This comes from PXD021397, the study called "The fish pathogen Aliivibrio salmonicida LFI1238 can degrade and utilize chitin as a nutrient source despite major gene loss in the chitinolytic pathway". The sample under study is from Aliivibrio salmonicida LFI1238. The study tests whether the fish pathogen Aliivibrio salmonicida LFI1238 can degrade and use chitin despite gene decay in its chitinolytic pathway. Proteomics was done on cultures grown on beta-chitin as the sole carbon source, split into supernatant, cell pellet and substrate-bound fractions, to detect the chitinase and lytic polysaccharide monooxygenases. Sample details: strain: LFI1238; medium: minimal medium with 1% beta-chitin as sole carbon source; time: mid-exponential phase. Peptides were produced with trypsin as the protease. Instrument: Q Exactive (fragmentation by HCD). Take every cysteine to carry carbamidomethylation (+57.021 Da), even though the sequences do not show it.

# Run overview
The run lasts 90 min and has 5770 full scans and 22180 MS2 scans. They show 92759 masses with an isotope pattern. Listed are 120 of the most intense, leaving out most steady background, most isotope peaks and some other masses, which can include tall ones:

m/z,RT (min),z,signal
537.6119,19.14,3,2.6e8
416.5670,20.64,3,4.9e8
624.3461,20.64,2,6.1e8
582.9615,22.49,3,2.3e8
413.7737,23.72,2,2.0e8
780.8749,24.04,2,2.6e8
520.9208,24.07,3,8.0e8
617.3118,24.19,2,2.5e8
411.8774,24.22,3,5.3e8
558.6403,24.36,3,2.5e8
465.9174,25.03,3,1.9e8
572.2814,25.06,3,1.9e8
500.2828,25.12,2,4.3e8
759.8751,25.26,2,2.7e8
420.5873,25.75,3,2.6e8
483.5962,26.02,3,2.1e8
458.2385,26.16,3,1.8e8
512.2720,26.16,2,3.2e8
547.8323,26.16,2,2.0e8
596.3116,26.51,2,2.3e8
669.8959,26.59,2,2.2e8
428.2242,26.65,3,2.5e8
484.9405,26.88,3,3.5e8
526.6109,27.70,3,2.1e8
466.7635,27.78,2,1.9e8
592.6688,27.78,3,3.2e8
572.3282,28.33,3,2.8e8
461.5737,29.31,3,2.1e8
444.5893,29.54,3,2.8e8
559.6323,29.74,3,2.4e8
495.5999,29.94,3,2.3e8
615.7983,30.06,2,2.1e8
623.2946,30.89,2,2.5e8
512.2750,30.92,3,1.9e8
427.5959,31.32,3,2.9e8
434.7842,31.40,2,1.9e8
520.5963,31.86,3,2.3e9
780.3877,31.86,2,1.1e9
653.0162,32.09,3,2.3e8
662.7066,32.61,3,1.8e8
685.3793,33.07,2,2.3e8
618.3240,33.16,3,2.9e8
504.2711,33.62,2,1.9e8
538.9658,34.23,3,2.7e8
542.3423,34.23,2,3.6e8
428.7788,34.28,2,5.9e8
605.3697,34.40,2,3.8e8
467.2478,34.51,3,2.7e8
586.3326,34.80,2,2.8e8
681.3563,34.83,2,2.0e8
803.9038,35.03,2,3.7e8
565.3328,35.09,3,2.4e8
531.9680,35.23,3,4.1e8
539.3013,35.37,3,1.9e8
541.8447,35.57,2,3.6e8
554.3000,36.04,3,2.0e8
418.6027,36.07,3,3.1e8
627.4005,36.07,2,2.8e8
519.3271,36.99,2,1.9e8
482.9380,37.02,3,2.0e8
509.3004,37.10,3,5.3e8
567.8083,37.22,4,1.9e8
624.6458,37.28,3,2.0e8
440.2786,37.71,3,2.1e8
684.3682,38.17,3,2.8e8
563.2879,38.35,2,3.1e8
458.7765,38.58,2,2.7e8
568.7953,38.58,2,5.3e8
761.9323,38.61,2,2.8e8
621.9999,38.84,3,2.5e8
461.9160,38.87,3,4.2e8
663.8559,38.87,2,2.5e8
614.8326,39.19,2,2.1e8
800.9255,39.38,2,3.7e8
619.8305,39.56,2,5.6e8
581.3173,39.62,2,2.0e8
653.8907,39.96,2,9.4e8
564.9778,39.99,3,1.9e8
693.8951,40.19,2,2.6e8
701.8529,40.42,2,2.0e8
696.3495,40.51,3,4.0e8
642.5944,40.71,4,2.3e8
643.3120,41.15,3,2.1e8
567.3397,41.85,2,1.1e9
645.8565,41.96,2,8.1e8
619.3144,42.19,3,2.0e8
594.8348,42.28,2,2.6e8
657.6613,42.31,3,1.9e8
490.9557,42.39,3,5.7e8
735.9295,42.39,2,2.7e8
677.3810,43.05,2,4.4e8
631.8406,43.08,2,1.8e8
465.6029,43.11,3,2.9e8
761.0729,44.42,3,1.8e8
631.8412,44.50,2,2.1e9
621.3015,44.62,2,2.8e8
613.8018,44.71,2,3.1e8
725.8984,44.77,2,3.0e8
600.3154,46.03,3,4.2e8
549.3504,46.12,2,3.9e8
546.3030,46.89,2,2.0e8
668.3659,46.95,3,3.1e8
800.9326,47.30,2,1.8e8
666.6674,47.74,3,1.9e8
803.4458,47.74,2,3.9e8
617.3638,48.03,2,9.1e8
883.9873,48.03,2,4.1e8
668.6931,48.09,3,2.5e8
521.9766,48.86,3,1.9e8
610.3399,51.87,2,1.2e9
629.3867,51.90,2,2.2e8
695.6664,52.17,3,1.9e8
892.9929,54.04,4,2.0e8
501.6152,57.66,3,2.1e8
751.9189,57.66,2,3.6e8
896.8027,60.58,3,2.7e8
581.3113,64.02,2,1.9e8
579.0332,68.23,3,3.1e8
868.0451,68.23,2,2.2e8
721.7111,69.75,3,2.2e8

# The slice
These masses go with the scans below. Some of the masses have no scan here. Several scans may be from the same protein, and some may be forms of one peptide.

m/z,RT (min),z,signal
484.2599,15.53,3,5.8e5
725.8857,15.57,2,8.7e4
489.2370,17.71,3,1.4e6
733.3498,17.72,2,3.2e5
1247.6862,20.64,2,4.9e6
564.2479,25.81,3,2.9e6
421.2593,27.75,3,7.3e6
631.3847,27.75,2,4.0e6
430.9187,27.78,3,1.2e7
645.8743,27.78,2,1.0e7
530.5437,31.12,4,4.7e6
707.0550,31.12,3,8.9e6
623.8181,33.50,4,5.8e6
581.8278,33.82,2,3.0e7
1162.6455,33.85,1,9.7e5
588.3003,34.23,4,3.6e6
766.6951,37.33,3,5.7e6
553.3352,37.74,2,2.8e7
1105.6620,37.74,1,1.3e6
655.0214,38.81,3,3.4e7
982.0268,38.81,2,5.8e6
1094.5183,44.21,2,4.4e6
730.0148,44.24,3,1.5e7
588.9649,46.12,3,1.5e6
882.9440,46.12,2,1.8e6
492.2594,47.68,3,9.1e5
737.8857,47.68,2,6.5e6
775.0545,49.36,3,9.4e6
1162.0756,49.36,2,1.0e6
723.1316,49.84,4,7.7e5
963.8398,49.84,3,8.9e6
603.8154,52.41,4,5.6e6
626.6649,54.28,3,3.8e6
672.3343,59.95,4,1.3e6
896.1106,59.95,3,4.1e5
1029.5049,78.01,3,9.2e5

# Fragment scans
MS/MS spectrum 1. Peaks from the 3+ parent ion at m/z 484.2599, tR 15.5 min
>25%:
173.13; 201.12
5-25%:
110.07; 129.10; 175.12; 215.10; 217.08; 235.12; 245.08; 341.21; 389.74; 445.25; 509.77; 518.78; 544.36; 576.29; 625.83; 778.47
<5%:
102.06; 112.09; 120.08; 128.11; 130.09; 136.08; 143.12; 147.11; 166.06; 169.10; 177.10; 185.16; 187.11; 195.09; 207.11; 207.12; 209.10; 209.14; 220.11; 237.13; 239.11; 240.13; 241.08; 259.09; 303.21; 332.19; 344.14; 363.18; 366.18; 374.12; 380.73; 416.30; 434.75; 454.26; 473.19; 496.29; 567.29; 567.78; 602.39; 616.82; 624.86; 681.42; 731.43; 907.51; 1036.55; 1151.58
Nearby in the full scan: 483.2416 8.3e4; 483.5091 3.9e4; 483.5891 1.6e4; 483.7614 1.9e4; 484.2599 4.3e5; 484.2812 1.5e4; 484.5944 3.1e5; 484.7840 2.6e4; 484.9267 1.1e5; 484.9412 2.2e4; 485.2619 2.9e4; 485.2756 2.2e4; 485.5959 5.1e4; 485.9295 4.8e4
Putative peptide: SLVDEEPHQLKR
ID confidence: 99%
Other candidates: none in contention
Protein: Transposase (VSAL_I0393, B6EGL6)
Peak identities:
- 102.06: imm E
- 110.07: imm H
- 112.09: imm R-NH3
- 173.13: a2
- 175.12: y1
- 187.11: int(VD-CO)
- 201.12: b2
- 207.12: int(PH-CO)
- 215.10: int(VD)
- 217.08: int(DE-CO)
- 235.12: int(PH)
- 241.08: int(EE-H2O)
- 245.08: int(DE)
- 259.09: int(EE)
- 303.21: y2
- 341.21: y5^2+
- 344.14: int(VDE)
- 363.18: int(PHQ)
- 374.12: int(DEE)
- 389.74: y6^2+
- 416.30: y3
- 445.25: y7-H2O^2+
- 454.26: y7^2+
- 473.19: int(VDEE)
- 509.77: y8-H2O^2+
- 518.78: y8^2+
- 544.36: y4
- 567.29: y9-H2O^2+
- 567.78: y9-NH3^2+
- 576.29: y9^2+
- 616.82: y10-H2O^2+
- 625.83: y10^2+
- 681.42: y5
- 778.47: y6
- 907.51: y7
- 1036.55: y8
- 1151.58: y9

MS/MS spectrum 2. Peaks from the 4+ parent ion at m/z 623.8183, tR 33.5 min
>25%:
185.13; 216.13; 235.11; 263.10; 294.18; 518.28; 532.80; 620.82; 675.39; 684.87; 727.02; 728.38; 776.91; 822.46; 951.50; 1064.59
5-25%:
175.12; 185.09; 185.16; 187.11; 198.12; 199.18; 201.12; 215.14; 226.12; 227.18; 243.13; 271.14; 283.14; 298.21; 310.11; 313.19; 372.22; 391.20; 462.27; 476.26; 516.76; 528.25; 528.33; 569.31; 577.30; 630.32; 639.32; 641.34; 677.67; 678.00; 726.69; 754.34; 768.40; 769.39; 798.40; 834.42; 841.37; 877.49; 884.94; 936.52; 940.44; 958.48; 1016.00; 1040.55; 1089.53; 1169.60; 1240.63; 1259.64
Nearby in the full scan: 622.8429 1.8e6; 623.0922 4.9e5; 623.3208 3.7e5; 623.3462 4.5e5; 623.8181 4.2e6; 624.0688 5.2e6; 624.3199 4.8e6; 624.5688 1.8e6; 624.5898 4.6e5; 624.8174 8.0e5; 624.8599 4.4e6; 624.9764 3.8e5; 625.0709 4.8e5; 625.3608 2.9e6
Putative peptide: no reliable match

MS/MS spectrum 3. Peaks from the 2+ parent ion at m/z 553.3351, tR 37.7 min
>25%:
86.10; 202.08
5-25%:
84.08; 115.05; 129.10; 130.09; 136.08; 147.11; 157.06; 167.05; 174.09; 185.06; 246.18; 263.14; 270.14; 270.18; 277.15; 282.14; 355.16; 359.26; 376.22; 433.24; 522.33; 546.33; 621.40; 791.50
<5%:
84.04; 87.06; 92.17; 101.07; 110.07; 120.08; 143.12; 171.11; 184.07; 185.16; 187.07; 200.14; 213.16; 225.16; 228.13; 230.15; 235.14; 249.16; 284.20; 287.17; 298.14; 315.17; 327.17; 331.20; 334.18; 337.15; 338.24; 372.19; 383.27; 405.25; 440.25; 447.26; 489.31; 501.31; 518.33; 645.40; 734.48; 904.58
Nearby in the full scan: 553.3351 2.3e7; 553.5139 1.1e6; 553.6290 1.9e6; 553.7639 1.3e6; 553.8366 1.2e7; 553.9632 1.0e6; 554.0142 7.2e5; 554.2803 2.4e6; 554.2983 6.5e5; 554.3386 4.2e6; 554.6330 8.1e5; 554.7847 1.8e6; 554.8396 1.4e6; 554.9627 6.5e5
Putative peptide: SNIGLVYLVK
ID confidence: 99%
Other candidates: none in contention
Protein: Na(+)-translocating NADH-quinone reductase subunit C (nqrC, B6EIC5)
Peak identities:
- 84.08: imm K-NH3
- 86.10: imm L/I
- 87.06: imm N
- 129.10: y1-H2O
- 130.09: y1-NH3
- 136.08: imm Y
- 143.12: int(IG-CO)
- 147.11: y1
- 171.11: int(IG)
- 174.09: a2
- 184.07: b2-H2O
- 185.06: b2-NH3
- 185.16: int(LV-CO)
- 200.14: int(NI-CO)
- 202.08: b2
- 213.16: int(LV)
- 228.13: int(NI)
- 235.14: int(VY-CO)
- 246.18: y2
- 249.16: int(YL-CO)
- 263.14: int(VY)
- 270.18: int(GLV)
- 277.15: int(YL)
- 284.20: int(IGL)
- 287.17: a3
- 298.14: b3-NH3
- 315.17: b3
- 355.16: b4-NH3
- 359.26: y3
- 372.19: b4
- 376.22: int(LVY)
- 383.27: int(IGLV)
- 433.24: int(GLVY)
- 489.31: int(LVYL)
- 501.31: y9-NH3^2+
- 522.33: y4
- 621.40: y5
- 734.48: y6
- 791.50: y7
- 904.58: y8

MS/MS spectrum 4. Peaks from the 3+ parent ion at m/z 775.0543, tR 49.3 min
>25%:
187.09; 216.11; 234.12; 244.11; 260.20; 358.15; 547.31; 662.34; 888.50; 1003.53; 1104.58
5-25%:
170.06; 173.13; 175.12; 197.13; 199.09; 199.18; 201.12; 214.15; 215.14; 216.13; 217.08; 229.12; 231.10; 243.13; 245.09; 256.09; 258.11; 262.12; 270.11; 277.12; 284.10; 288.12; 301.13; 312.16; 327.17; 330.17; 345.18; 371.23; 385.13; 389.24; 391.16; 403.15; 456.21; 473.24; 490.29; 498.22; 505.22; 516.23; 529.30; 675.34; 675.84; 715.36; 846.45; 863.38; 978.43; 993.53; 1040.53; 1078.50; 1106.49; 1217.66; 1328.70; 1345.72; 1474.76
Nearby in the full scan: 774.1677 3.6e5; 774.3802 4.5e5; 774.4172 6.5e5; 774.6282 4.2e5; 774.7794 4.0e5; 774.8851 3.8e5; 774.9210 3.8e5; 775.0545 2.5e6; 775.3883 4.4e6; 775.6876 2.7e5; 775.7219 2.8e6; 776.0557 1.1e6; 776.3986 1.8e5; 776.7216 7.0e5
Putative peptide: GWNFESKEQITDLLDGTELK
ID confidence: 99%
Other candidates: none in contention
Protein: Lipoprotein (VSAL_I1341, B6EKE2)
Peak identities:
- 197.13: int(IT-H2O)
- 201.12: int(DL-CO)
- 215.14: int(IT)
- 216.11: a2
- 216.13: int(SK)
- 217.08: int(ES)
- 229.12: int(DL)
- 231.10: int(TE)
- 234.12: int(NF-CO)
- 243.13: int(EL)
- 244.11: b2
- 258.11: int(EQ)
- 260.20: y2
- 262.12: int(NF)
- 270.11: int(GTE-H2O)
- 277.12: int(FE)
- 288.12: int(GTE)
- 301.13: int(WN)
- 312.16: int(ITD-H2O)
- 327.17: int(ESK-H2O)
- 330.17: int(ITD)
- 345.18: int(ESK)
- 358.15: b3
- 371.23: y3-H2O
- 389.24: y3
- 391.16: int(NFE)
- 403.15: int(DGTE)
- 473.24: int(SKEQ)
- 490.29: y4
- 505.22: b4
- 529.30: y5-H2O
- 547.31: y5
- 662.34: y6
- 888.50: y8
- 978.43: b8
- 1003.53: y9
- 1040.53: y18^2+
- 1104.58: y10
- 1106.49: b9
- 1217.66: y11
- 1328.70: y12-NH3
- 1345.72: y12
- 1474.76: y13

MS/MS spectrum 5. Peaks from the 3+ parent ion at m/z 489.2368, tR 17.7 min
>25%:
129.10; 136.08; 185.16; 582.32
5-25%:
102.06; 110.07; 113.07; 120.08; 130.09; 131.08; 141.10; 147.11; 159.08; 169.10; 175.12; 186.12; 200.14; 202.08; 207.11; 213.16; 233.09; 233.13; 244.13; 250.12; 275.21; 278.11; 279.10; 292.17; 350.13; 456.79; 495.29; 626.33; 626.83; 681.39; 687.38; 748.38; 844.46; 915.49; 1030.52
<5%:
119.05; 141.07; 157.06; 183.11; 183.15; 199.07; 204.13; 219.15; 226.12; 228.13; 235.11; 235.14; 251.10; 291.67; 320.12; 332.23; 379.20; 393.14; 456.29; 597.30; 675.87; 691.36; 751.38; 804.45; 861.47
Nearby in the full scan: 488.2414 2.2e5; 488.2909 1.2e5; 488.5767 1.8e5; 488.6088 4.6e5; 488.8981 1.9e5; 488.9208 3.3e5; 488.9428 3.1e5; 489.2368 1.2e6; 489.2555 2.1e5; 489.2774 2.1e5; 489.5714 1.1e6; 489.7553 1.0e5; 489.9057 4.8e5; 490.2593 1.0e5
Putative peptide: ASNYDAYVSGYKK
ID confidence: 99%
Other candidates: none in contention
Protein: Lipoprotein (VSAL_I1341, B6EKE2)
Peak identities:
- 129.10: y1-H2O
- 130.09: y1-NH3
- 131.08: a2
- 136.08: imm Y
- 141.07: b2-H2O
- 147.11: y1
- 159.08: b2
- 226.12: int(VSG-H2O)
- 244.13: int(VSG)
- 275.21: y2
- 291.67: y5^2+
- 350.13: int(YDA)
- 393.14: int(NYD)
- 495.29: y4
- 582.32: y5
- 597.30: y10^2+
- 681.39: y6
- 844.46: y7
- 915.49: y8
- 1030.52: y9

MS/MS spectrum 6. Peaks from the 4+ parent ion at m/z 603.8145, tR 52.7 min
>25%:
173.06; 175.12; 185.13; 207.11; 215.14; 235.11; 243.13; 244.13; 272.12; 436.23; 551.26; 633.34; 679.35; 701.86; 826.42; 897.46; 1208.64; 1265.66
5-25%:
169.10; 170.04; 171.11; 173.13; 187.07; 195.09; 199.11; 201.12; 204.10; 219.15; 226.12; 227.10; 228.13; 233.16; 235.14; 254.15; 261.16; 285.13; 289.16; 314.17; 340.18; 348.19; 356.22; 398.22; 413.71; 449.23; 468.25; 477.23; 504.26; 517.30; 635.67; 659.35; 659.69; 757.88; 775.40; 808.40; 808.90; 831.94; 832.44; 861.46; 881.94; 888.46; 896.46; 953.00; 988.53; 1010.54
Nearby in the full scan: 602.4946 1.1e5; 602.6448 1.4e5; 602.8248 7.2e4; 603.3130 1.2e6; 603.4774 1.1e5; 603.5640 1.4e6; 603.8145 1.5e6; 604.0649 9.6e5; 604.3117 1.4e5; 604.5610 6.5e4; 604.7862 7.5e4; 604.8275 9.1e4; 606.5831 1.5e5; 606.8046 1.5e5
Putative peptide: DGVYALELFHGPTLAFKDFGGR picked at isotope +2
ID confidence: 99%
Other candidates: none in contention
Protein: Threonine synthase (thrC, B6EKY6)
Peak identities:
- 171.11: int(PT-CO)
- 173.06: b2
- 175.12: y1
- 185.13: int(AL)
- 195.09: int(HG)
- 199.11: int(PT)
- 207.11: int(YA-CO)
- 215.14: int(TL)
- 233.16: int(LF-CO)
- 235.11: int(YA)
- 243.13: int(LE)
- 244.13: a3
- 261.16: int(LF)
- 272.12: b3
- 285.13: int(FH)
- 289.16: y3
- 314.17: int(ALE)
- 340.18: y6^2+
- 348.19: int(YAL)
- 356.22: int(LEL)
- 398.22: int(LFH)
- 413.71: y7^2+
- 436.23: y4
- 449.23: y8^2+
- 468.25: y13^3+
- 477.23: int(YALE)
- 551.26: y5
- 633.34: y12^2+
- 635.67: y17^3+
- 659.35: y18^3+
- 659.69: y18^3+ isotope
- 679.35: y6
- 701.86: y13^2+
- 775.40: y14^2+
- 826.42: y7
- 831.94: y15^2+
- 832.44: y15^2+ isotope
- 896.46: y16^2+
- 897.46: y8
- 953.00: y17^2+
- 988.53: y18^2+
- 1010.54: y9
- 1208.64: y11
- 1265.66: y12

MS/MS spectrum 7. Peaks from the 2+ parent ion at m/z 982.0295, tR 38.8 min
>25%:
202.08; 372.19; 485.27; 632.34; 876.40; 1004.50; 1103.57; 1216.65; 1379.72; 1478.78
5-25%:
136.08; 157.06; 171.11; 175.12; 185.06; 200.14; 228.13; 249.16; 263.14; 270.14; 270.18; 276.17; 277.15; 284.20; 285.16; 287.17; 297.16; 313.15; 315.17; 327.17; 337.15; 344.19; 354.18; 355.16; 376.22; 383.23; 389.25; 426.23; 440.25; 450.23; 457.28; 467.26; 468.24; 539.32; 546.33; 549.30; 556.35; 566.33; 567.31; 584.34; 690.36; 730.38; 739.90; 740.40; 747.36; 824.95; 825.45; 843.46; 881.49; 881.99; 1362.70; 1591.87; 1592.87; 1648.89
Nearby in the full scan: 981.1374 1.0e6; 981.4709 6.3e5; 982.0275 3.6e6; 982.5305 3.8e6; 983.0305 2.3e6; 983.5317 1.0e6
Against scan 3, the neutral mass is about 857.39 Da heavier. The peaks in common include scan 3's b2, b3 and b4. Moved by the same mass: that scan's y1 to 1004.50 (y8 here), y2 to 1103.57 (y9 here), y3 to 1216.65 (y10 here), y4 to 1379.72 (y11 here), y5 to 1478.78 (y12 here).
Putative peptide: SNIGLVYLVKEDNELTR
ID confidence: 99%
Other candidates: none in contention
Protein: Na(+)-translocating NADH-quinone reductase subunit C (nqrC, B6EIC5)
Peak identities:
- 136.08: imm Y
- 171.11: int(IG)
- 175.12: y1
- 185.06: b2-NH3
- 200.14: int(NI-CO)
- 202.08: b2
- 228.13: int(NI)
- 249.16: int(YL-CO)
- 263.14: int(VY)
- 270.18: int(GLV)
- 276.17: y2
- 277.15: int(YL)
- 284.20: int(IGL)
- 285.16: int(NIG)
- 287.17: a3
- 297.16: b3-H2O
- 315.17: b3
- 344.19: a4
- 354.18: b4-H2O
- 355.16: b4-NH3
- 372.19: b4
- 376.22: int(LVY)
- 389.25: y3
- 457.28: a5
- 467.26: b5-H2O
- 468.24: b5-NH3
- 485.27: b5
- 556.35: a6
- 566.33: b6-H2O
- 567.31: b6-NH3
- 584.34: b6
- 632.34: y5
- 690.36: y11^2+
- 730.38: b7-NH3
- 739.90: y12^2+
- 740.40: y12^2+ isotope
- 747.36: y6
- 824.95: y14^2+
- 825.45: y14^2+ isotope
- 843.46: b8-NH3
- 876.40: y7
- 881.49: y15^2+
- 881.99: y15^2+ isotope
- 1004.50: y8
- 1103.57: y9
- 1216.65: y10
- 1362.70: y11-NH3
- 1379.72: y11
- 1478.78: y12
- 1591.87: y13
- 1592.87: y13 isotope
- 1648.89: y14

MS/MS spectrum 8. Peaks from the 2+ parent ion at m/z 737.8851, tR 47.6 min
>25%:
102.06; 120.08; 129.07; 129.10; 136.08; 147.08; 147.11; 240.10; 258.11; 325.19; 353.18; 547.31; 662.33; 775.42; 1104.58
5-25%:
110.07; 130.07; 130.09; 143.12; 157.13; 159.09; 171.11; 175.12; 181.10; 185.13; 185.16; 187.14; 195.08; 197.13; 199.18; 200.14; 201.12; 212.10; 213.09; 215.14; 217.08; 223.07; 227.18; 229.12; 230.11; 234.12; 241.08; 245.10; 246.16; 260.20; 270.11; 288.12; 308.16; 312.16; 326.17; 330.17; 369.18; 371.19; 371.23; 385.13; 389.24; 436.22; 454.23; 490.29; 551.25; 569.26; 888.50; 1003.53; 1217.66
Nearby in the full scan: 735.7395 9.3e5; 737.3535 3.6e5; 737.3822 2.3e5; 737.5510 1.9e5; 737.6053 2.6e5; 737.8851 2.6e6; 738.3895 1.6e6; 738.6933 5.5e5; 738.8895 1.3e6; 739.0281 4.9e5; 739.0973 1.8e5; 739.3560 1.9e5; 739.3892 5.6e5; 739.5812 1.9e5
Relative to scan 4, the neutral mass is about 848.39 Da lighter. The peaks in common include that scan's y3, y4, y5, y6, y8, y9, y10 and y11. Shifted by that mass: scan 4's b9 to 258.11 (b2 here).
Putative peptide: EQITDLLDGTELK
ID confidence: 99%
Other candidates: none in contention
Protein: Lipoprotein (VSAL_I1341, B6EKE2)
Peak identities:
- 102.06: a1
- 129.10: y1-H2O
- 130.09: y1-NH3
- 147.11: y1
- 187.14: int(IT-CO)
- 197.13: int(IT-H2O)
- 199.18: int(LL-CO)
- 201.12: int(DL-CO)
- 215.14: int(IT)
- 217.08: int(TD)
- 227.18: int(LL)
- 229.12: int(DL)
- 230.11: a2
- 240.10: b2-H2O
- 241.08: b2-NH3
- 258.11: b2
- 260.20: y2
- 270.11: int(GTE-H2O)
- 288.12: int(GTE)
- 312.16: int(ITD-H2O)
- 330.17: int(ITD)
- 353.18: b3-H2O
- 371.19: b3
- 371.23: y3-H2O
- 389.24: y3
- 454.23: b4-H2O
- 490.29: y4
- 547.31: y5
- 569.26: b5-H2O
- 662.33: y6
- 775.42: y7
- 888.50: y8
- 1003.53: y9
- 1104.58: y10
- 1217.66: y11

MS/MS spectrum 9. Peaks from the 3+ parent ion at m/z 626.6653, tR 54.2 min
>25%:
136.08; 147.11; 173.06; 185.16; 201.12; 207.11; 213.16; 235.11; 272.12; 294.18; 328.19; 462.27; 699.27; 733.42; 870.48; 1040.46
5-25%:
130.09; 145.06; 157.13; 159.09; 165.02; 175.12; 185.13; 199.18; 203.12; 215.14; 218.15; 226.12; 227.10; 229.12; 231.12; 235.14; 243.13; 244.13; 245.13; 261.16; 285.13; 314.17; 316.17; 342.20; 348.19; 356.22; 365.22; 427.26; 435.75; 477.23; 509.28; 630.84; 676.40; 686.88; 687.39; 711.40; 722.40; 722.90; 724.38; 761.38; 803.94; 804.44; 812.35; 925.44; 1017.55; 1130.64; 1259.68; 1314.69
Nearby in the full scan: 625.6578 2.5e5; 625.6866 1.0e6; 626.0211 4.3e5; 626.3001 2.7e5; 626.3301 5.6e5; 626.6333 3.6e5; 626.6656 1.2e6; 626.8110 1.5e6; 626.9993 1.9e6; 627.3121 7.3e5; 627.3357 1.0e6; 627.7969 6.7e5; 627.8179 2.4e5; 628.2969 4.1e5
Putative peptide: DGVYALELFHGPTLAFK
ID confidence: 99%
Other candidates: none in contention
Protein: Threonine synthase (thrC, B6EKY6)
Peak identities:
- 130.09: y1-NH3
- 136.08: imm Y
- 145.06: a2
- 147.11: y1
- 173.06: b2
- 244.13: a3
- 272.12: b3
- 294.18: y2
- 314.17: int(ALE)
- 348.19: y3-NH3
- 356.22: int(LEL)
- 365.22: y3
- 427.26: int(ALEL)
- 435.75: y8^2+
- 477.23: int(YALE)
- 509.28: y9^2+
- 676.40: y6
- 686.88: y12^2+
- 687.39: y12^2+ isotope
- 722.40: y13^2+
- 722.90: y13^2+ isotope
- 733.42: y7
- 803.94: y14^2+
- 804.44: y14^2+ isotope
- 870.48: y8
- 1017.55: y9
- 1130.64: y10
- 1259.68: y11

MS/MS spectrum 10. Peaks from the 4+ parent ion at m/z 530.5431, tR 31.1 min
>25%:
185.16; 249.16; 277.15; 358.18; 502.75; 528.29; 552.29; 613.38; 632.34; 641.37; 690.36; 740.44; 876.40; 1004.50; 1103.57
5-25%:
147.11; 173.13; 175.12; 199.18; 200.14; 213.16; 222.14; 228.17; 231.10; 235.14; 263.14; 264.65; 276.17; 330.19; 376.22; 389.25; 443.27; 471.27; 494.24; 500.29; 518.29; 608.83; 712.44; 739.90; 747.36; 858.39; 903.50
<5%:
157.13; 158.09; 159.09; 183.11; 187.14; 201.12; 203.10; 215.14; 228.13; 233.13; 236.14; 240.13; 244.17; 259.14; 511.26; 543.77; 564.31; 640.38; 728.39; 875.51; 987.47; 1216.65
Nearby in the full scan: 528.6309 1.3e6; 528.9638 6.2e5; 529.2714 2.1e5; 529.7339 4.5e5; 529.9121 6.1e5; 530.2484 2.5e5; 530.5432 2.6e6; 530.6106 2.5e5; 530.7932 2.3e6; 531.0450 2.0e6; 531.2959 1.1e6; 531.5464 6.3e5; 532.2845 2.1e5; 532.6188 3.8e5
Relative to scan 7, the neutral mass is about 156.10 Da heavier. The peaks in common include that scan's y5, y6, y7, y8, y9, y10, y11^2+ and y12^2+. Moved by the same mass: that scan's b2 to 358.18 (b3 here), b3 to 471.27 (b4 here), b4 to 528.29 (b5 here), b5 to 641.37 (b6 here), b6 to 740.44 (b7 here).
Putative peptide: RSNIGLVYLVKEDNELTR
ID confidence: 99%
Other candidates: none in contention
Protein: Na(+)-translocating NADH-quinone reductase subunit C (nqrC, B6EIC5)
Peak identities:
- 158.09: y1-NH3
- 175.12: y1
- 185.16: int(LV-CO)
- 187.14: int(LT-CO)
- 200.14: int(NI-CO)
- 213.16: int(LV)
- 215.14: int(LT)
- 228.13: int(NI)
- 228.17: int(VK)
- 235.14: int(VY-CO)
- 236.14: b4^2+
- 249.16: int(YL-CO)
- 259.14: y2-NH3
- 263.14: int(VY)
- 264.65: b5^2+
- 276.17: y2
- 277.15: int(YL)
- 330.19: a3
- 358.18: b3
- 376.22: int(LVY)
- 389.25: y3
- 443.27: a4
- 471.27: b4
- 494.24: y8-NH3^2+
- 500.29: a5
- 502.75: y8^2+
- 511.26: b5-NH3
- 518.29: y4
- 528.29: b5
- 543.77: y9-NH3^2+
- 552.29: y9^2+
- 608.83: y10^2+
- 613.38: b11-H2O^2+
- 632.34: y5
- 641.37: b6
- 690.36: y11^2+
- 712.44: a7
- 739.90: y12^2+
- 740.44: b7
- 747.36: y6
- 858.39: y7-H2O
- 875.51: a8
- 876.40: y7
- 903.50: b8
- 987.47: y8-NH3
- 1004.50: y8
- 1103.57: y9
- 1216.65: y10

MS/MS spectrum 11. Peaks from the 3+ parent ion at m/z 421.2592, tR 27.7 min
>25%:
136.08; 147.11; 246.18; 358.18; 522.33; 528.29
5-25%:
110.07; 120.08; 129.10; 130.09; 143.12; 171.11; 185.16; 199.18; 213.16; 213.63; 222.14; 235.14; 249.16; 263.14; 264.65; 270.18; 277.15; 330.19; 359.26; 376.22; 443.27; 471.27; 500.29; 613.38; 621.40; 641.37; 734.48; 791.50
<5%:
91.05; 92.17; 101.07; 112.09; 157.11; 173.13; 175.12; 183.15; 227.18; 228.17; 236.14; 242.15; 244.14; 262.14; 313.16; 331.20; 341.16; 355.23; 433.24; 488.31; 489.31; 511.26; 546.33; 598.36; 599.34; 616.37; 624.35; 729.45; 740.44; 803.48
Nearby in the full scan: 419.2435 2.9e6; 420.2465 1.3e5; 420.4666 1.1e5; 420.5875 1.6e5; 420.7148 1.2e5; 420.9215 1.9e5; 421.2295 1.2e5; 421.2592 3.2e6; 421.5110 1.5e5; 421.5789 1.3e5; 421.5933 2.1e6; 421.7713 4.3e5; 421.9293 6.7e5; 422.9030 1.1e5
Against scan 3, this peptide measures about 156.10 Da heavier. Shared peaks include scan 3's y1, y2, y3, y4, y5, y6 and y7. Shifted by that mass: that scan's b2 to 358.18 (b3 here), b3 to 471.27 (b4 here), b4 to 528.29 (b5 here).
Putative peptide: RSNIGLVYLVK
ID confidence: 99%
Other candidates: none in contention
Protein: Na(+)-translocating NADH-quinone reductase subunit C (nqrC, B6EIC5)
Peak identities:
- 112.09: imm R-NH3
- 129.10: y1-H2O
- 130.09: y1-NH3
- 136.08: imm Y
- 143.12: int(IG-CO)
- 147.11: y1
- 171.11: int(IG)
- 185.16: int(LV-CO)
- 213.16: int(LV)
- 228.17: y2-H2O
- 235.14: int(VY-CO)
- 236.14: b4^2+
- 244.14: b2
- 246.18: y2
- 249.16: int(YL-CO)
- 263.14: int(VY)
- 264.65: b5^2+
- 270.18: int(GLV)
- 277.15: int(YL)
- 330.19: a3
- 341.16: b3-NH3
- 358.18: b3
- 359.26: y3
- 376.22: int(LVY)
- 433.24: int(GLVY)
- 443.27: a4
- 471.27: b4
- 489.31: int(LVYL)
- 500.29: a5
- 511.26: b5-NH3
- 522.33: y4
- 528.29: b5
- 613.38: a6
- 621.40: y5
- 624.35: b6-NH3
- 641.37: b6
- 734.48: y6
- 740.44: b7
- 791.50: y7

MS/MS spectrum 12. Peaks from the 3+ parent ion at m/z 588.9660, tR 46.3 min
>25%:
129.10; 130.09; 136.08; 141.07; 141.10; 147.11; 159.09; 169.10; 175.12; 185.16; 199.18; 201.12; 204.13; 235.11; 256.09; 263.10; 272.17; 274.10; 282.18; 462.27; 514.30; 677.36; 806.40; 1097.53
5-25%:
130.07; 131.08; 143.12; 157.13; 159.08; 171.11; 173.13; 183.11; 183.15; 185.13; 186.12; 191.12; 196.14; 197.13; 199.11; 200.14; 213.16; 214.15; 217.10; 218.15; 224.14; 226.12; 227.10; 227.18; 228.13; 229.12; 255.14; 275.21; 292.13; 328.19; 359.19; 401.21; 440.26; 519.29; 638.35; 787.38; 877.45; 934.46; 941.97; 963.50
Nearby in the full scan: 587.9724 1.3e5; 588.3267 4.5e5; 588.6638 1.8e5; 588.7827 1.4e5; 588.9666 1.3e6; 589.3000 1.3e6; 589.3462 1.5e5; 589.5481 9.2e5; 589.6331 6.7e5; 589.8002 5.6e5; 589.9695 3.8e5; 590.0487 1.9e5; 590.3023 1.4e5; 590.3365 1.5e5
Putative peptide: GTDIPAIYQEYIEPR
ID confidence: 99%
Other candidates: none in contention
Protein: Na(+)-translocating NADH-quinone reductase subunit C (nqrC, B6EIC5)
Peak identities:
- 131.08: a2
- 136.08: imm Y
- 141.07: b2-H2O
- 159.08: b2
- 175.12: y1
- 255.14: y2-NH3
- 256.09: b3-H2O
- 272.17: y2
- 274.10: b3
- 282.18: int(IPA)
- 401.21: y3
- 514.30: y4
- 677.36: y5
- 806.40: y6
- 934.46: y7
- 1097.53: y8

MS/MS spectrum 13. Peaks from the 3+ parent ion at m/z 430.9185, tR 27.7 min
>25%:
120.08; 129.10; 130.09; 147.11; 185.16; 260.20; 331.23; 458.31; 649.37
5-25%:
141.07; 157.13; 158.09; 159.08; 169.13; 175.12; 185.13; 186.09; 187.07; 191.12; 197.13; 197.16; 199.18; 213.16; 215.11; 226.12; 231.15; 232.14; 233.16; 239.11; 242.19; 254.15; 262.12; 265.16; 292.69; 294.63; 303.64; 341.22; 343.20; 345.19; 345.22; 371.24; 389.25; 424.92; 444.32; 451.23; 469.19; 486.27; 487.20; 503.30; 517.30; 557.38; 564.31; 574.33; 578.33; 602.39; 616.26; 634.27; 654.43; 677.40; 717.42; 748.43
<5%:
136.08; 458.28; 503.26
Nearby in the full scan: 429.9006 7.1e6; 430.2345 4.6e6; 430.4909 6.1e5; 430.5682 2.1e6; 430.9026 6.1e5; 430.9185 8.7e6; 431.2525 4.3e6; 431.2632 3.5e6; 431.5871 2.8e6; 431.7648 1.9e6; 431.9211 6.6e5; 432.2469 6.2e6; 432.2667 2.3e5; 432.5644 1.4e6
Putative peptide: KLFNADGTLAIK
ID confidence: 99%
Other candidates: none in contention
Protein: Na(+)-translocating NADH-quinone reductase subunit C (nqrC, B6EIC5)
Peak identities:
- 120.08: imm F
- 129.10: y1-H2O
- 130.09: y1-NH3
- 147.11: y1
- 242.19: b2
- 260.20: y2
- 292.69: y6-H2O^2+
- 331.23: y3
- 343.20: int(GTLA)
- 371.24: b3-H2O
- 389.25: b3
- 424.92: p-H2O^3+
- 444.32: y4
- 486.27: b4-NH3
- 503.30: b4
- 574.33: b5
- 602.39: y6
- 717.42: y7
Probable second peptide in the scan: THM(+15.99)TFPVLLGR/3 at m/z 429.90, with y1 175.12, y2 232.14, b2 239.11, y3 345.22, y4 458.31, b4 487.20, y5 557.38, b5 634.27, y6 654.43

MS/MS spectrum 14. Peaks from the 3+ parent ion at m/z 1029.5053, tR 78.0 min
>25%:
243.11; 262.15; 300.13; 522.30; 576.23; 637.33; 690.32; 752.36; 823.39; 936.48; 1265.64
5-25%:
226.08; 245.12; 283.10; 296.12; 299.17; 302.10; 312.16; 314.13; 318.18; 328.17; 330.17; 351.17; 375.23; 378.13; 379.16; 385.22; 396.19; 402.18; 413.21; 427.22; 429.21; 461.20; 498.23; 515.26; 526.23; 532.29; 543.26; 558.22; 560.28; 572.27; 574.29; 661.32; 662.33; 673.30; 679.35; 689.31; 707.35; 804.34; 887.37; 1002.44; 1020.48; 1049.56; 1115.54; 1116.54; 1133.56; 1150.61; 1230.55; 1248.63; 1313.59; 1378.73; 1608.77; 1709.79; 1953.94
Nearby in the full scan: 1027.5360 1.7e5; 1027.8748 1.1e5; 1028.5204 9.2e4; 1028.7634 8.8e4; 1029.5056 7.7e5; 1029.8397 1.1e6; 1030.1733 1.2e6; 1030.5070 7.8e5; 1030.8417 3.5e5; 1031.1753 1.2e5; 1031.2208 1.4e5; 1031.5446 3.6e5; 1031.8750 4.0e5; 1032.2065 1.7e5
Putative peptide: NQGLFFPSELPTFDDIDTLLADDFISR
ID confidence: 99%
Other candidates: none in contention
Protein: Threonine synthase (thrC, B6EKY6)
Peak identities:
- 226.08: b2-NH3
- 243.11: b2
- 245.12: y2-NH3
- 262.15: y2
- 283.10: b3-NH3
- 296.12: int(PSE-H2O)
- 299.17: int(QGL)
- 300.13: b3
- 302.10: int(ADD)
- 312.16: int(SEL-H2O)
- 314.13: int(PSE)
- 318.18: int(GLF)
- 330.17: int(SEL)
- 375.23: y3
- 378.13: int(FDD)
- 385.22: a4
- 396.19: b4-NH3
- 413.21: b4
- 427.22: int(PSEL)
- 461.20: int(FPSE)
- 522.30: y4
- 532.29: a5
- 543.26: b5-NH3
- 560.28: b5
- 576.23: int(PTFDD)
- 637.33: y5
- 679.35: a6
- 689.31: int(PTFDDI)
- 690.32: b6-NH3
- 707.35: b6
- 752.36: y6
- 823.39: y7
- 936.48: y8
- 1020.48: b9
- 1049.56: y9
- 1116.54: b10-NH3
- 1133.56: b10
- 1150.61: y10
- 1265.64: y11
- 1608.77: y14
- 1953.94: y17

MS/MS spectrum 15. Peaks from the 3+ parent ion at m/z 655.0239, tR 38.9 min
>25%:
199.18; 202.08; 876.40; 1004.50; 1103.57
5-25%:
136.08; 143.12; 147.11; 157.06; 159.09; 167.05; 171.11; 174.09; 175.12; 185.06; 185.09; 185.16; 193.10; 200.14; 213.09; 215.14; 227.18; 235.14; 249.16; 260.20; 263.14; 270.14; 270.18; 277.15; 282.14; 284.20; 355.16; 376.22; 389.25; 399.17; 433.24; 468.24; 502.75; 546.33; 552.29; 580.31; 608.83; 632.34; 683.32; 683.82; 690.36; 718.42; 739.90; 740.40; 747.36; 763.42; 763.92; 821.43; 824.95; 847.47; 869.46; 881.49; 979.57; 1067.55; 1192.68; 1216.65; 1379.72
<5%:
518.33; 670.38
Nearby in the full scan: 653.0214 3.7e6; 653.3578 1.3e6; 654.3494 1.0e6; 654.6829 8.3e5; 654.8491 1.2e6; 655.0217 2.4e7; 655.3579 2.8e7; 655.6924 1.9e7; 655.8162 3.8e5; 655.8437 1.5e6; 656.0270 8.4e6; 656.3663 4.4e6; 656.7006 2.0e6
Same neutral mass as scan 7, in a different charge state and at about the same time. Recurring here: that scan's y8, y9, y10, y11, y11^2+, y12^2+, y14^2+ and y15^2+.
Putative peptide: SNIGLVYLVKEDNELTR
ID confidence: 99%
Other candidates: none in contention
Protein: Na(+)-translocating NADH-quinone reductase subunit C (nqrC, B6EIC5)
Peak identities:
- 136.08: imm Y
- 143.12: int(IG-CO)
- 171.11: int(IG)
- 174.09: a2
- 175.12: y1
- 185.06: b2-NH3
- 202.08: b2
- 215.14: int(LT)
- 235.14: int(VY-CO)
- 249.16: int(YL-CO)
- 263.14: int(VY)
- 270.18: int(GLV)
- 277.15: int(YL)
- 284.20: int(IGL)
- 355.16: b4-NH3
- 376.22: int(LVY)
- 389.25: y3
- 433.24: int(GLVY)
- 468.24: b5-NH3
- 502.75: y8^2+
- 552.29: y9^2+
- 608.83: y10^2+
- 632.34: y5
- 690.36: y11^2+
- 739.90: y12^2+
- 740.40: y12^2+ isotope
- 747.36: y6
- 824.95: y14^2+
- 876.40: y7
- 881.49: y15^2+
- 1004.50: y8
- 1103.57: y9
- 1216.65: y10
- 1379.72: y11

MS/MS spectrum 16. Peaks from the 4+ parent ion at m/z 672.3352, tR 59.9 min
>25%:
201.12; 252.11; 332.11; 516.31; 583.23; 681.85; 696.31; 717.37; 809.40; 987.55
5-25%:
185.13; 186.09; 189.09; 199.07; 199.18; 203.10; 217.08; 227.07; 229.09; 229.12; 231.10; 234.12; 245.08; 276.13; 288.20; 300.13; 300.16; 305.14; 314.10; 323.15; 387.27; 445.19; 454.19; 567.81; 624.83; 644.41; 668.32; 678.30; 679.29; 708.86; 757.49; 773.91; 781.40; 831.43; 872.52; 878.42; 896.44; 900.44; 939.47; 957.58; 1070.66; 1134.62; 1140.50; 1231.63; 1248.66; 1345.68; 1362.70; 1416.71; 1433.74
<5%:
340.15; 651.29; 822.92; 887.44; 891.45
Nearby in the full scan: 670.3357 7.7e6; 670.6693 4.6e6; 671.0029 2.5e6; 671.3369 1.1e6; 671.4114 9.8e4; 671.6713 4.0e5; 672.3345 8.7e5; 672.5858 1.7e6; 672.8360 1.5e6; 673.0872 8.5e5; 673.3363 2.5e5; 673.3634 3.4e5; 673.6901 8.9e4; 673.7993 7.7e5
Putative peptide: HNAMELLSEDLANNFDDLKEVLR
ID confidence: 99%
Other candidates: none in contention
Protein: Threonine synthase (thrC, B6EKY6)
Peak identities:
- 185.13: int(LA)
- 186.09: int(NA)
- 189.09: int(SE-CO)
- 199.07: int(SE-H2O)
- 201.12: int(LS)
- 217.08: int(SE)
- 227.07: int(ED-H2O)
- 229.09: int(NN)
- 229.12: int(DL)
- 245.08: int(ED)
- 252.11: b2
- 288.20: y2
- 300.13: int(ANN)
- 300.16: int(DLA)
- 305.14: b3-H2O
- 314.10: int(SED-H2O)
- 323.15: b3
- 332.11: int(SED)
- 340.15: b6-NH3^2+
- 387.27: y3
- 445.19: int(LSED)
- 454.19: b4
- 516.31: y4
- 567.81: y9^2+
- 583.23: b5
- 624.83: y10^2+
- 644.41: y5
- 668.32: a6
- 678.30: b6-H2O
- 679.29: b6-NH3
- 681.85: y11^2+
- 696.31: b6
- 708.86: y12-NH3^2+
- 717.37: y12^2+
- 757.49: y6
- 773.91: y13^2+
- 781.40: a7
- 809.40: b7
- 822.92: y14-NH3^2+
- 831.43: y14^2+
- 872.52: y7
- 878.42: b8-H2O
- 887.44: y15-NH3^2+
- 939.47: y16^2+
- 987.55: y8
- 1134.62: y9
- 1140.50: b10
- 1231.63: y10-NH3
- 1248.66: y10
- 1345.68: y11-NH3
- 1362.70: y11
- 1416.71: y12-NH3
- 1433.74: y12

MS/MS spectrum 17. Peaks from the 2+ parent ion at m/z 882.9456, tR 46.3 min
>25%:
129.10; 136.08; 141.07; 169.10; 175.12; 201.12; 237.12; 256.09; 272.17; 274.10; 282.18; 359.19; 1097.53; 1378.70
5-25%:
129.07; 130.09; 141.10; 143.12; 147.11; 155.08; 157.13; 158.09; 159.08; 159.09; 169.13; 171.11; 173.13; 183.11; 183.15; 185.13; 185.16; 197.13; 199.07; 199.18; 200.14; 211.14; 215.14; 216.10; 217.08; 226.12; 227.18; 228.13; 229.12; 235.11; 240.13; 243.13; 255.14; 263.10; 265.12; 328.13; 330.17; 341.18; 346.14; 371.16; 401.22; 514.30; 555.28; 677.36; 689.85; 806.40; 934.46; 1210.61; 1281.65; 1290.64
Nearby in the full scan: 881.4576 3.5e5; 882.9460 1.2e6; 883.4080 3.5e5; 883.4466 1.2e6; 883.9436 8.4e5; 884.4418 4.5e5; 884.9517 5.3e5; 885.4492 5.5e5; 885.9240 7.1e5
The same neutral mass as scan 12, at another charge and at about the same time. Shared peaks include that scan's y1, y2, y3, y4, y5, y6, y7 and y8.
Putative peptide: GTDIPAIYQEYIEPR
ID confidence: 99%
Other candidates: none in contention
Protein: Na(+)-translocating NADH-quinone reductase subunit C (nqrC, B6EIC5)
Peak identities:
- 136.08: imm Y
- 141.07: b2-H2O
- 141.10: int(PA-CO)
- 157.13: int(AI-CO)
- 158.09: y1-NH3
- 159.08: b2
- 169.10: int(PA)
- 175.12: y1
- 183.15: int(IP-CO)
- 185.13: int(AI)
- 199.07: int(TD-H2O)
- 201.12: int(DI-CO)
- 211.14: int(IP)
- 215.14: int(IE-CO)
- 217.08: int(TD)
- 229.12: int(DI)
- 243.13: int(IE)
- 255.14: y2-NH3
- 256.09: b3-H2O
- 272.17: y2
- 274.10: b3
- 282.18: int(IPA)
- 330.17: int(TDI)
- 401.22: y3
- 514.30: y4
- 555.28: b6
- 677.36: y5
- 689.85: y11^2+
- 806.40: y6
- 934.46: y7
- 1097.53: y8
- 1210.61: y9
- 1281.65: y10
- 1378.70: y11

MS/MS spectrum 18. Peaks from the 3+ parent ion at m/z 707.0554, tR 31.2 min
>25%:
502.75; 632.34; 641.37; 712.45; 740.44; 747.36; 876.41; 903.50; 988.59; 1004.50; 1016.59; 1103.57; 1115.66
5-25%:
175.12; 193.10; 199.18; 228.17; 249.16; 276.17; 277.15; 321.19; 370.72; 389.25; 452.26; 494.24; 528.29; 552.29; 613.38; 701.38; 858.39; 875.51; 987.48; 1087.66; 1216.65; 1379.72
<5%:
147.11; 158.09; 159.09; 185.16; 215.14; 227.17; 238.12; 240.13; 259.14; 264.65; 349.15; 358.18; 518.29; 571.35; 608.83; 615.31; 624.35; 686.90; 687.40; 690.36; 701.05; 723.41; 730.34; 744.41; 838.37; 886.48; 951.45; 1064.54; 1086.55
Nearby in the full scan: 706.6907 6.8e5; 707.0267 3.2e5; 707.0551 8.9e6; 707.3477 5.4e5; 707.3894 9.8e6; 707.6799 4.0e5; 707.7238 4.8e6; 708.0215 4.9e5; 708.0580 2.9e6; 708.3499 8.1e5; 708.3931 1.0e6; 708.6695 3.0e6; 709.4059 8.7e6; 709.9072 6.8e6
Same neutral mass as scan 10, at another charge and at about the same time. Recurring here: scan 10's y7, y8, y8^2+, y9, y9^2+, y10, y10^2+ and y11^2+.
Putative peptide: RSNIGLVYLVKEDNELTR
ID confidence: 99%
Other candidates: none in contention
Protein: Na(+)-translocating NADH-quinone reductase subunit C (nqrC, B6EIC5)
Peak identities:
- 158.09: y1-NH3
- 175.12: y1
- 215.14: int(LT)
- 228.17: int(VK)
- 249.16: int(YL-CO)
- 259.14: y2-NH3
- 264.65: b5^2+
- 276.17: y2
- 277.15: int(YL)
- 321.19: b6^2+
- 358.18: b3
- 370.72: b7^2+
- 389.25: y3
- 452.26: b8^2+
- 494.24: y8-NH3^2+
- 502.75: y8^2+
- 518.29: y4
- 528.29: b5
- 552.29: y9^2+
- 608.83: y10^2+
- 613.38: b11-H2O^2+
- 615.31: y5-NH3
- 624.35: b6-NH3
- 632.34: y5
- 641.37: b6
- 686.90: b12^2+
- 687.40: b12^2+ isotope
- 690.36: y11^2+
- 701.05: p-H2O^3+
- 701.38: p-NH3^3+
- 712.45: a7
- 723.41: b7-NH3
- 730.34: y6-NH3
- 740.44: b7
- 744.41: b13^2+
- 747.36: y6
- 858.39: y7-H2O
- 875.51: a8
- 876.41: y7
- 886.48: b8-NH3
- 903.50: b8
- 987.48: y8-NH3
- 988.59: a9
- 1004.50: y8
- 1016.59: b9
- 1086.55: y9-NH3
- 1087.66: a10
- 1103.57: y9
- 1115.66: b10
- 1216.65: y10
- 1379.72: y11

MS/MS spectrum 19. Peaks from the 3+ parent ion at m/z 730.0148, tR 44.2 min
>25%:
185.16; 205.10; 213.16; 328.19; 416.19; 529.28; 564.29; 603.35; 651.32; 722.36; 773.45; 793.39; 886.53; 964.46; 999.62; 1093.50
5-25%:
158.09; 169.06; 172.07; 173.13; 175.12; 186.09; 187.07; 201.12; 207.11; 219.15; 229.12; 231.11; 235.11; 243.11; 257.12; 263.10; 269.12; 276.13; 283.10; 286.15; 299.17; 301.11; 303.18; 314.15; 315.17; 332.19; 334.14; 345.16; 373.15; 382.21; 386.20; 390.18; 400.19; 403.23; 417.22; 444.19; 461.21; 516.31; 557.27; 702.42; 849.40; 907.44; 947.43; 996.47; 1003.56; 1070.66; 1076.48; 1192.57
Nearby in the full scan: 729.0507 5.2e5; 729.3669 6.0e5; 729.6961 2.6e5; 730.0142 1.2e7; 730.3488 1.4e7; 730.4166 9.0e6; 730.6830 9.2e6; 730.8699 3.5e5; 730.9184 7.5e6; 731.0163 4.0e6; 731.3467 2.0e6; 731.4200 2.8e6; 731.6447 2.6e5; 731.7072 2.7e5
Putative peptide: LVDFSTGEFVEGNAASFNQR
ID confidence: 99%
Other candidates: none in contention
Protein: Na(+)-translocating NADH-quinone reductase subunit C (nqrC, B6EIC5)
Peak identities:
- 158.09: y1-NH3
- 169.06: int(GE-H2O)
- 172.07: int(GN)
- 175.12: y1
- 185.16: a2
- 186.09: int(NA)
- 187.07: int(GE)
- 201.12: int(VE-CO)
- 207.11: int(FS-CO)
- 213.16: b2
- 229.12: int(VE)
- 235.11: int(FS)
- 243.11: int(NQ)
- 257.12: int(NAA)
- 263.10: int(DF)
- 283.10: int(EGN-H2O)
- 286.15: y2-NH3
- 301.11: int(EGN)
- 303.18: y2
- 314.15: int(GNAA)
- 328.19: b3
- 334.14: int(GEF)
- 390.18: int(FNQ)
- 400.19: y3-NH3
- 417.22: y3
- 564.29: y4
- 651.32: y5
- 722.36: y6
- 793.39: y7
- 849.40: b8
- 907.44: y8
- 947.43: y9-NH3
- 964.46: y9
- 996.47: b9
- 1076.48: y10-NH3
- 1093.50: y10
- 1192.57: y11

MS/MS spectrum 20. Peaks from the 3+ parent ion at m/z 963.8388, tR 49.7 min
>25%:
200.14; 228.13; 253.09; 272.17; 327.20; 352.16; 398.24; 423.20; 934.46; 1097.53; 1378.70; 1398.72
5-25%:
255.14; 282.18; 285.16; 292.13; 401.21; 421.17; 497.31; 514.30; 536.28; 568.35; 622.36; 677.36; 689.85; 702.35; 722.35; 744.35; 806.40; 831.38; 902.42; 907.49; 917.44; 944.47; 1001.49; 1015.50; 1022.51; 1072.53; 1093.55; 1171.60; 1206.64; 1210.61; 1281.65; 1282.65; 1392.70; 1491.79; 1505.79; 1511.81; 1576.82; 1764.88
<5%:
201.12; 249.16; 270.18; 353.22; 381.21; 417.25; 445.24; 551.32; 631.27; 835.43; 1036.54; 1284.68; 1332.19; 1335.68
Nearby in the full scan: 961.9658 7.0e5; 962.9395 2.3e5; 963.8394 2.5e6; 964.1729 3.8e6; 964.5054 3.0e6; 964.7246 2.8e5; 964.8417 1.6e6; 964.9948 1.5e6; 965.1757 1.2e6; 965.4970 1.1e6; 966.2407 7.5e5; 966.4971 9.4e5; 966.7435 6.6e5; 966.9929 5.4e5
Relative to scan 17, this peptide measures about 1124.62 Da heavier. Shared peaks include that scan's y5, y6, y7, y8, y9, y10, y11 and y11^2+. Moved by the same mass: that scan's b3 to 1398.72 (b14 here).
Putative peptide: NIVAVASLNDKGTDIPAIYQEYIEPR
ID confidence: 99%
Other candidates: none in contention
Protein: Na(+)-translocating NADH-quinone reductase subunit C (nqrC, B6EIC5)
Peak identities:
- 200.14: a2
- 201.12: int(SL)
- 228.13: b2
- 255.14: y2-NH3
- 270.18: int(VAV)
- 272.17: y2
- 282.18: int(IPA)
- 292.13: int(YQ)
- 327.20: b3
- 381.21: b4-NH3
- 398.24: b4
- 401.21: y3
- 421.17: int(YQE)
- 445.24: int(PAIY)
- 497.31: b5
- 514.30: y4
- 551.32: b6-NH3
- 568.35: b6
- 677.36: y5
- 689.85: y11^2+
- 702.35: int(PAIYQE)
- 806.40: y6
- 917.44: y7-NH3
- 934.46: y7
- 1097.53: y8
- 1210.61: y9
- 1281.65: y10
- 1282.65: y10 isotope
- 1378.70: y11
- 1398.72: b14
- 1491.79: y12
- 1511.81: b15
- 1764.88: y15
Probable second peptide in the scan: DHVALGELADGLDFASAVK/2 at m/z 964.49, with b2 253.09, b3 352.16, b4 423.20, b5 536.28, y6 622.36, b7 722.35, b8 835.43, y9 907.49, y10 1022.51, y11 1093.55, y12 1206.64, y13 1335.68, y14 1392.70, y15 1505.79, y16 1576.82

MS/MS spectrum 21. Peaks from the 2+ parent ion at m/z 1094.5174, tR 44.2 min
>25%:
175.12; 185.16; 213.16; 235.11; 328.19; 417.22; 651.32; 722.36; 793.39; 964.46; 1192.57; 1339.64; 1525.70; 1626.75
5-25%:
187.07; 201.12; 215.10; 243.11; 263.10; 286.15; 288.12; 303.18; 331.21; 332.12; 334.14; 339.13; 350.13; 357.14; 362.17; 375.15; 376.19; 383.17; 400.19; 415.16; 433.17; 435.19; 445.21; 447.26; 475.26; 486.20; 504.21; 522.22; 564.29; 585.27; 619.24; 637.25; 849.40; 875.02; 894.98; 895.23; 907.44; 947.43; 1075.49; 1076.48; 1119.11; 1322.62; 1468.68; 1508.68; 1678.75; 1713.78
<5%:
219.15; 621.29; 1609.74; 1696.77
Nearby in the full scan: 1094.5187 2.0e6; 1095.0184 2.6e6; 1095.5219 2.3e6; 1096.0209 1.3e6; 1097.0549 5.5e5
Same neutral mass as scan 19, in a different charge state and at about the same time. The peaks in common include scan 19's y3, y4, y5, y6, y7, y8, y9 and y11.
Putative peptide: LVDFSTGEFVEGNAASFNQR
ID confidence: 99%
Other candidates: none in contention
Protein: Na(+)-translocating NADH-quinone reductase subunit C (nqrC, B6EIC5)
Peak identities:
- 175.12: y1
- 185.16: a2
- 187.07: int(GE)
- 213.16: b2
- 215.10: int(VD)
- 235.11: int(FS)
- 243.11: int(NQ)
- 263.10: int(DF)
- 286.15: y2-NH3
- 288.12: int(TGE)
- 303.18: y2
- 328.19: b3
- 332.12: int(DFS-H2O)
- 334.14: int(GEF)
- 350.13: int(DFS)
- 362.17: int(VDF)
- 375.15: int(STGE)
- 376.19: int(EFV)
- 400.19: y3-NH3
- 417.22: y3
- 435.19: int(TGEF)
- 447.26: a4
- 475.26: b4
- 564.29: y4
- 651.32: y5
- 722.36: y6
- 793.39: y7
- 849.40: b8
- 907.44: y8
- 947.43: y9-NH3
- 964.46: y9
- 1075.49: y10-H2O
- 1076.48: y10-NH3
- 1192.57: y11
- 1322.62: y12-NH3
- 1339.64: y12
- 1468.68: y13
- 1508.68: y14-NH3
- 1525.70: y14
- 1609.74: y15-NH3
- 1626.75: y15
- 1696.77: y16-NH3
- 1713.78: y16

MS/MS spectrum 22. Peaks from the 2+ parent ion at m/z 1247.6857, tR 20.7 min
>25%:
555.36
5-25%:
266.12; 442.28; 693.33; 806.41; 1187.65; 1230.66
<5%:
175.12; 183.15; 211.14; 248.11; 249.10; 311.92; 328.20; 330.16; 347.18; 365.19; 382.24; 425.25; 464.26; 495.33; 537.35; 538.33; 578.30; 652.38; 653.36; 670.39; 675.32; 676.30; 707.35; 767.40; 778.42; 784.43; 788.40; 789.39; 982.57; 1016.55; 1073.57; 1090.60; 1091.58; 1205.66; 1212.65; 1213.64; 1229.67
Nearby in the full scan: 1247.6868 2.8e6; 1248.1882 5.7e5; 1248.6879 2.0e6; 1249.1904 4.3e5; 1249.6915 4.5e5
Putative peptide: unknown

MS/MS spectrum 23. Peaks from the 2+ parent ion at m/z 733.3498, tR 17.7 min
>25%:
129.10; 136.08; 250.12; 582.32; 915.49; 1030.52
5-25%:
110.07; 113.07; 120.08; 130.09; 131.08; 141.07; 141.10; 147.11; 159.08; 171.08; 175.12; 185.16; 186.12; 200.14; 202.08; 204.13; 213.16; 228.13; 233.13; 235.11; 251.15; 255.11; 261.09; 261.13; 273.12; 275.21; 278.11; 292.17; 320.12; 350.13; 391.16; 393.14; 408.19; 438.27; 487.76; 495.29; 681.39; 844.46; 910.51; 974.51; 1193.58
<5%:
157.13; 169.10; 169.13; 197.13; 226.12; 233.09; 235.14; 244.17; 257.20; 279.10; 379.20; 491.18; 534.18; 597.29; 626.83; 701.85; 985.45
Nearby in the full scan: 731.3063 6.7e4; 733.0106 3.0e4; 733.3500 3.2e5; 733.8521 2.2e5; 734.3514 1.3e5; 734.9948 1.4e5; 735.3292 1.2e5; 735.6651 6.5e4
Same neutral mass as scan 5, in a different charge state and at about the same time. Recurring here: that scan's y2, y4, y5, y6, y7, y8, y9 and y10^2+.
Putative peptide: ASNYDAYVSGYKK
ID confidence: 99%
Other candidates: none in contention
Protein: Lipoprotein (VSAL_I1341, B6EKE2)
Peak identities:
- 129.10: y1-H2O
- 130.09: y1-NH3
- 131.08: a2
- 136.08: imm Y
- 141.07: b2-H2O
- 147.11: y1
- 159.08: b2
- 202.08: int(SN)
- 235.11: int(AY)
- 250.12: int(NY-CO)
- 255.11: b3-H2O
- 257.20: y2-H2O
- 273.12: b3
- 275.21: y2
- 278.11: int(NY)
- 279.10: int(YD)
- 292.17: int(YK)
- 350.13: int(YDA)
- 393.14: int(NYD)
- 438.27: y3
- 495.29: y4
- 534.18: b5-NH3
- 582.32: y5
- 597.29: y10^2+
- 681.39: y6
- 844.46: y7
- 915.49: y8
- 1030.52: y9
- 1193.58: y10

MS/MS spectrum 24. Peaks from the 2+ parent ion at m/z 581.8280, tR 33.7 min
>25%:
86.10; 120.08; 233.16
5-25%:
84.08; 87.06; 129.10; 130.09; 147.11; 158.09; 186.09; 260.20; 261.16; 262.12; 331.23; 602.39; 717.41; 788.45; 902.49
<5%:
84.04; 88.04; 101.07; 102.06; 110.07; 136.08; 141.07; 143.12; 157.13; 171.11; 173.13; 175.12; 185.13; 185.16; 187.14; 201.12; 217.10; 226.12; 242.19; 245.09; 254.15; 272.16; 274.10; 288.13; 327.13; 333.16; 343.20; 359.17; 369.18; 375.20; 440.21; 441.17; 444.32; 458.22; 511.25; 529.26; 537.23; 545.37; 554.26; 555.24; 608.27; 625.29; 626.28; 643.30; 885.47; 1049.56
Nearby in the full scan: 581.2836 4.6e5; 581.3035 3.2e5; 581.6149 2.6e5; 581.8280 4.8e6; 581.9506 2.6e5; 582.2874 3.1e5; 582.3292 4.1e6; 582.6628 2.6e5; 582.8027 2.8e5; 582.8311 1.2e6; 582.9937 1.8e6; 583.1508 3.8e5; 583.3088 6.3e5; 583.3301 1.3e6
Compared with scan 13, this peptide measures about 128.09 Da lighter. Recurring here: scan 13's y1, y2, y3, y4, y6 and y7. Shifted by that mass: scan 13's b3 to 261.16 (b2 here), b4 to 375.20 (b3 here).
Putative peptide: LFNADGTLAIK
ID confidence: 99%
Other candidates: none in contention
Protein: Na(+)-translocating NADH-quinone reductase subunit C (nqrC, B6EIC5)
Peak identities:
- 84.08: imm K-NH3
- 86.10: imm L/I
- 87.06: imm N
- 88.04: imm D
- 120.08: imm F
- 129.10: y1-H2O
- 130.09: y1-NH3
- 147.11: y1
- 157.13: int(LA-CO)
- 158.09: int(NA-CO)
- 185.13: int(LA)
- 186.09: int(NA)
- 233.16: a2
- 242.19: y2-H2O
- 254.15: int(GTL-H2O)
- 260.20: y2
- 261.16: b2
- 262.12: int(FN)
- 272.16: int(GTL)
- 274.10: int(DGT)
- 331.23: y3
- 333.16: int(FNA)
- 343.20: int(GTLA)
- 375.20: b3
- 444.32: y4
- 545.37: y5
- 602.39: y6
- 717.41: y7
- 788.45: y8
- 885.47: y9-NH3
- 902.49: y9
- 1049.56: y10

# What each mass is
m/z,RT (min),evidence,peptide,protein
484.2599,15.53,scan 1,SLVDEEPHQLKR,Transposase (B6EGL6)
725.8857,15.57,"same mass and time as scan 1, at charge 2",SLVDEEPHQLKR,Transposase (B6EGL6)
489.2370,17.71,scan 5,ASNYDAYVSGYKK,Lipoprotein (B6EKE2)
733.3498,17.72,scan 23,ASNYDAYVSGYKK,Lipoprotein (B6EKE2)
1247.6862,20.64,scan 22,unknown,-
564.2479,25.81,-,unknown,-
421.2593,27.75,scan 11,RSNIGLVYLVK,nqrC
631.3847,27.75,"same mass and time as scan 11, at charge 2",RSNIGLVYLVK,nqrC
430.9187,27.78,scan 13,KLFNADGTLAIK,nqrC
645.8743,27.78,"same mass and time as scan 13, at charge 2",KLFNADGTLAIK,nqrC
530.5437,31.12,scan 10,RSNIGLVYLVKEDNELTR,nqrC
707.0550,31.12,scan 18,RSNIGLVYLVKEDNELTR,nqrC
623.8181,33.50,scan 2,unknown,-
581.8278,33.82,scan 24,LFNADGTLAIK,nqrC
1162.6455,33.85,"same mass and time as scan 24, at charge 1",LFNADGTLAIK,nqrC
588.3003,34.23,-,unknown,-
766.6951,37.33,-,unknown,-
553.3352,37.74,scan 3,SNIGLVYLVK,nqrC
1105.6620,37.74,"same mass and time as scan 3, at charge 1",SNIGLVYLVK,nqrC
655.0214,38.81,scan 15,SNIGLVYLVKEDNELTR,nqrC
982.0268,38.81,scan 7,SNIGLVYLVKEDNELTR,nqrC
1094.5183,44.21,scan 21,LVDFSTGEFVEGNAASFNQR,nqrC
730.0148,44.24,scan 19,LVDFSTGEFVEGNAASFNQR,nqrC
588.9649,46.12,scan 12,GTDIPAIYQEYIEPR,nqrC
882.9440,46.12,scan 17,GTDIPAIYQEYIEPR,nqrC
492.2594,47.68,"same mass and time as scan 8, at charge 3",EQITDLLDGTELK,Lipoprotein (B6EKE2)
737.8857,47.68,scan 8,EQITDLLDGTELK,Lipoprotein (B6EKE2)
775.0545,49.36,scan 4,GWNFESKEQITDLLDGTELK,Lipoprotein (B6EKE2)
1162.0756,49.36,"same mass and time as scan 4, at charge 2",GWNFESKEQITDLLDGTELK,Lipoprotein (B6EKE2)
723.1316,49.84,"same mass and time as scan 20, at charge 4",NIVAVASLNDKGTDIPAIYQEYIEPR,nqrC
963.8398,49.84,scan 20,NIVAVASLNDKGTDIPAIYQEYIEPR,nqrC
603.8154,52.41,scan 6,DGVYALELFHGPTLAFKDFGGR picked at isotope +2,thrC
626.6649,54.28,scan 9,DGVYALELFHGPTLAFK,thrC
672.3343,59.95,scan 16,HNAMELLSEDLANNFDDLKEVLR,thrC
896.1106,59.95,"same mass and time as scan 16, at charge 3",HNAMELLSEDLANNFDDLKEVLR,thrC
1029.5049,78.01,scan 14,NQGLFFPSELPTFDDIDTLLADDFISR,thrC

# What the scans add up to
- Scans 3, 7, 10, 11, 12, 13, 15, 17, 18, 19, 20, 21 and 24: 9 peptides of Na(+)-translocating NADH-quinone reductase subunit C (nqrC, B6EIC5). These scans cover residues 48-93, 117-134 and 192-203 of its 256 residues.
- Scans 4, 5, 8 and 23: 3 peptides of Lipoprotein (VSAL_I1341, B6EKE2). These scans cover residues 41-73 of its 119 residues.
- Scans 6, 9, 14 and 16: 4 peptides of Threonine synthase (thrC, B6EKY6). These scans cover residues 26-52, 89-110 and 402-424 of its 427 residues.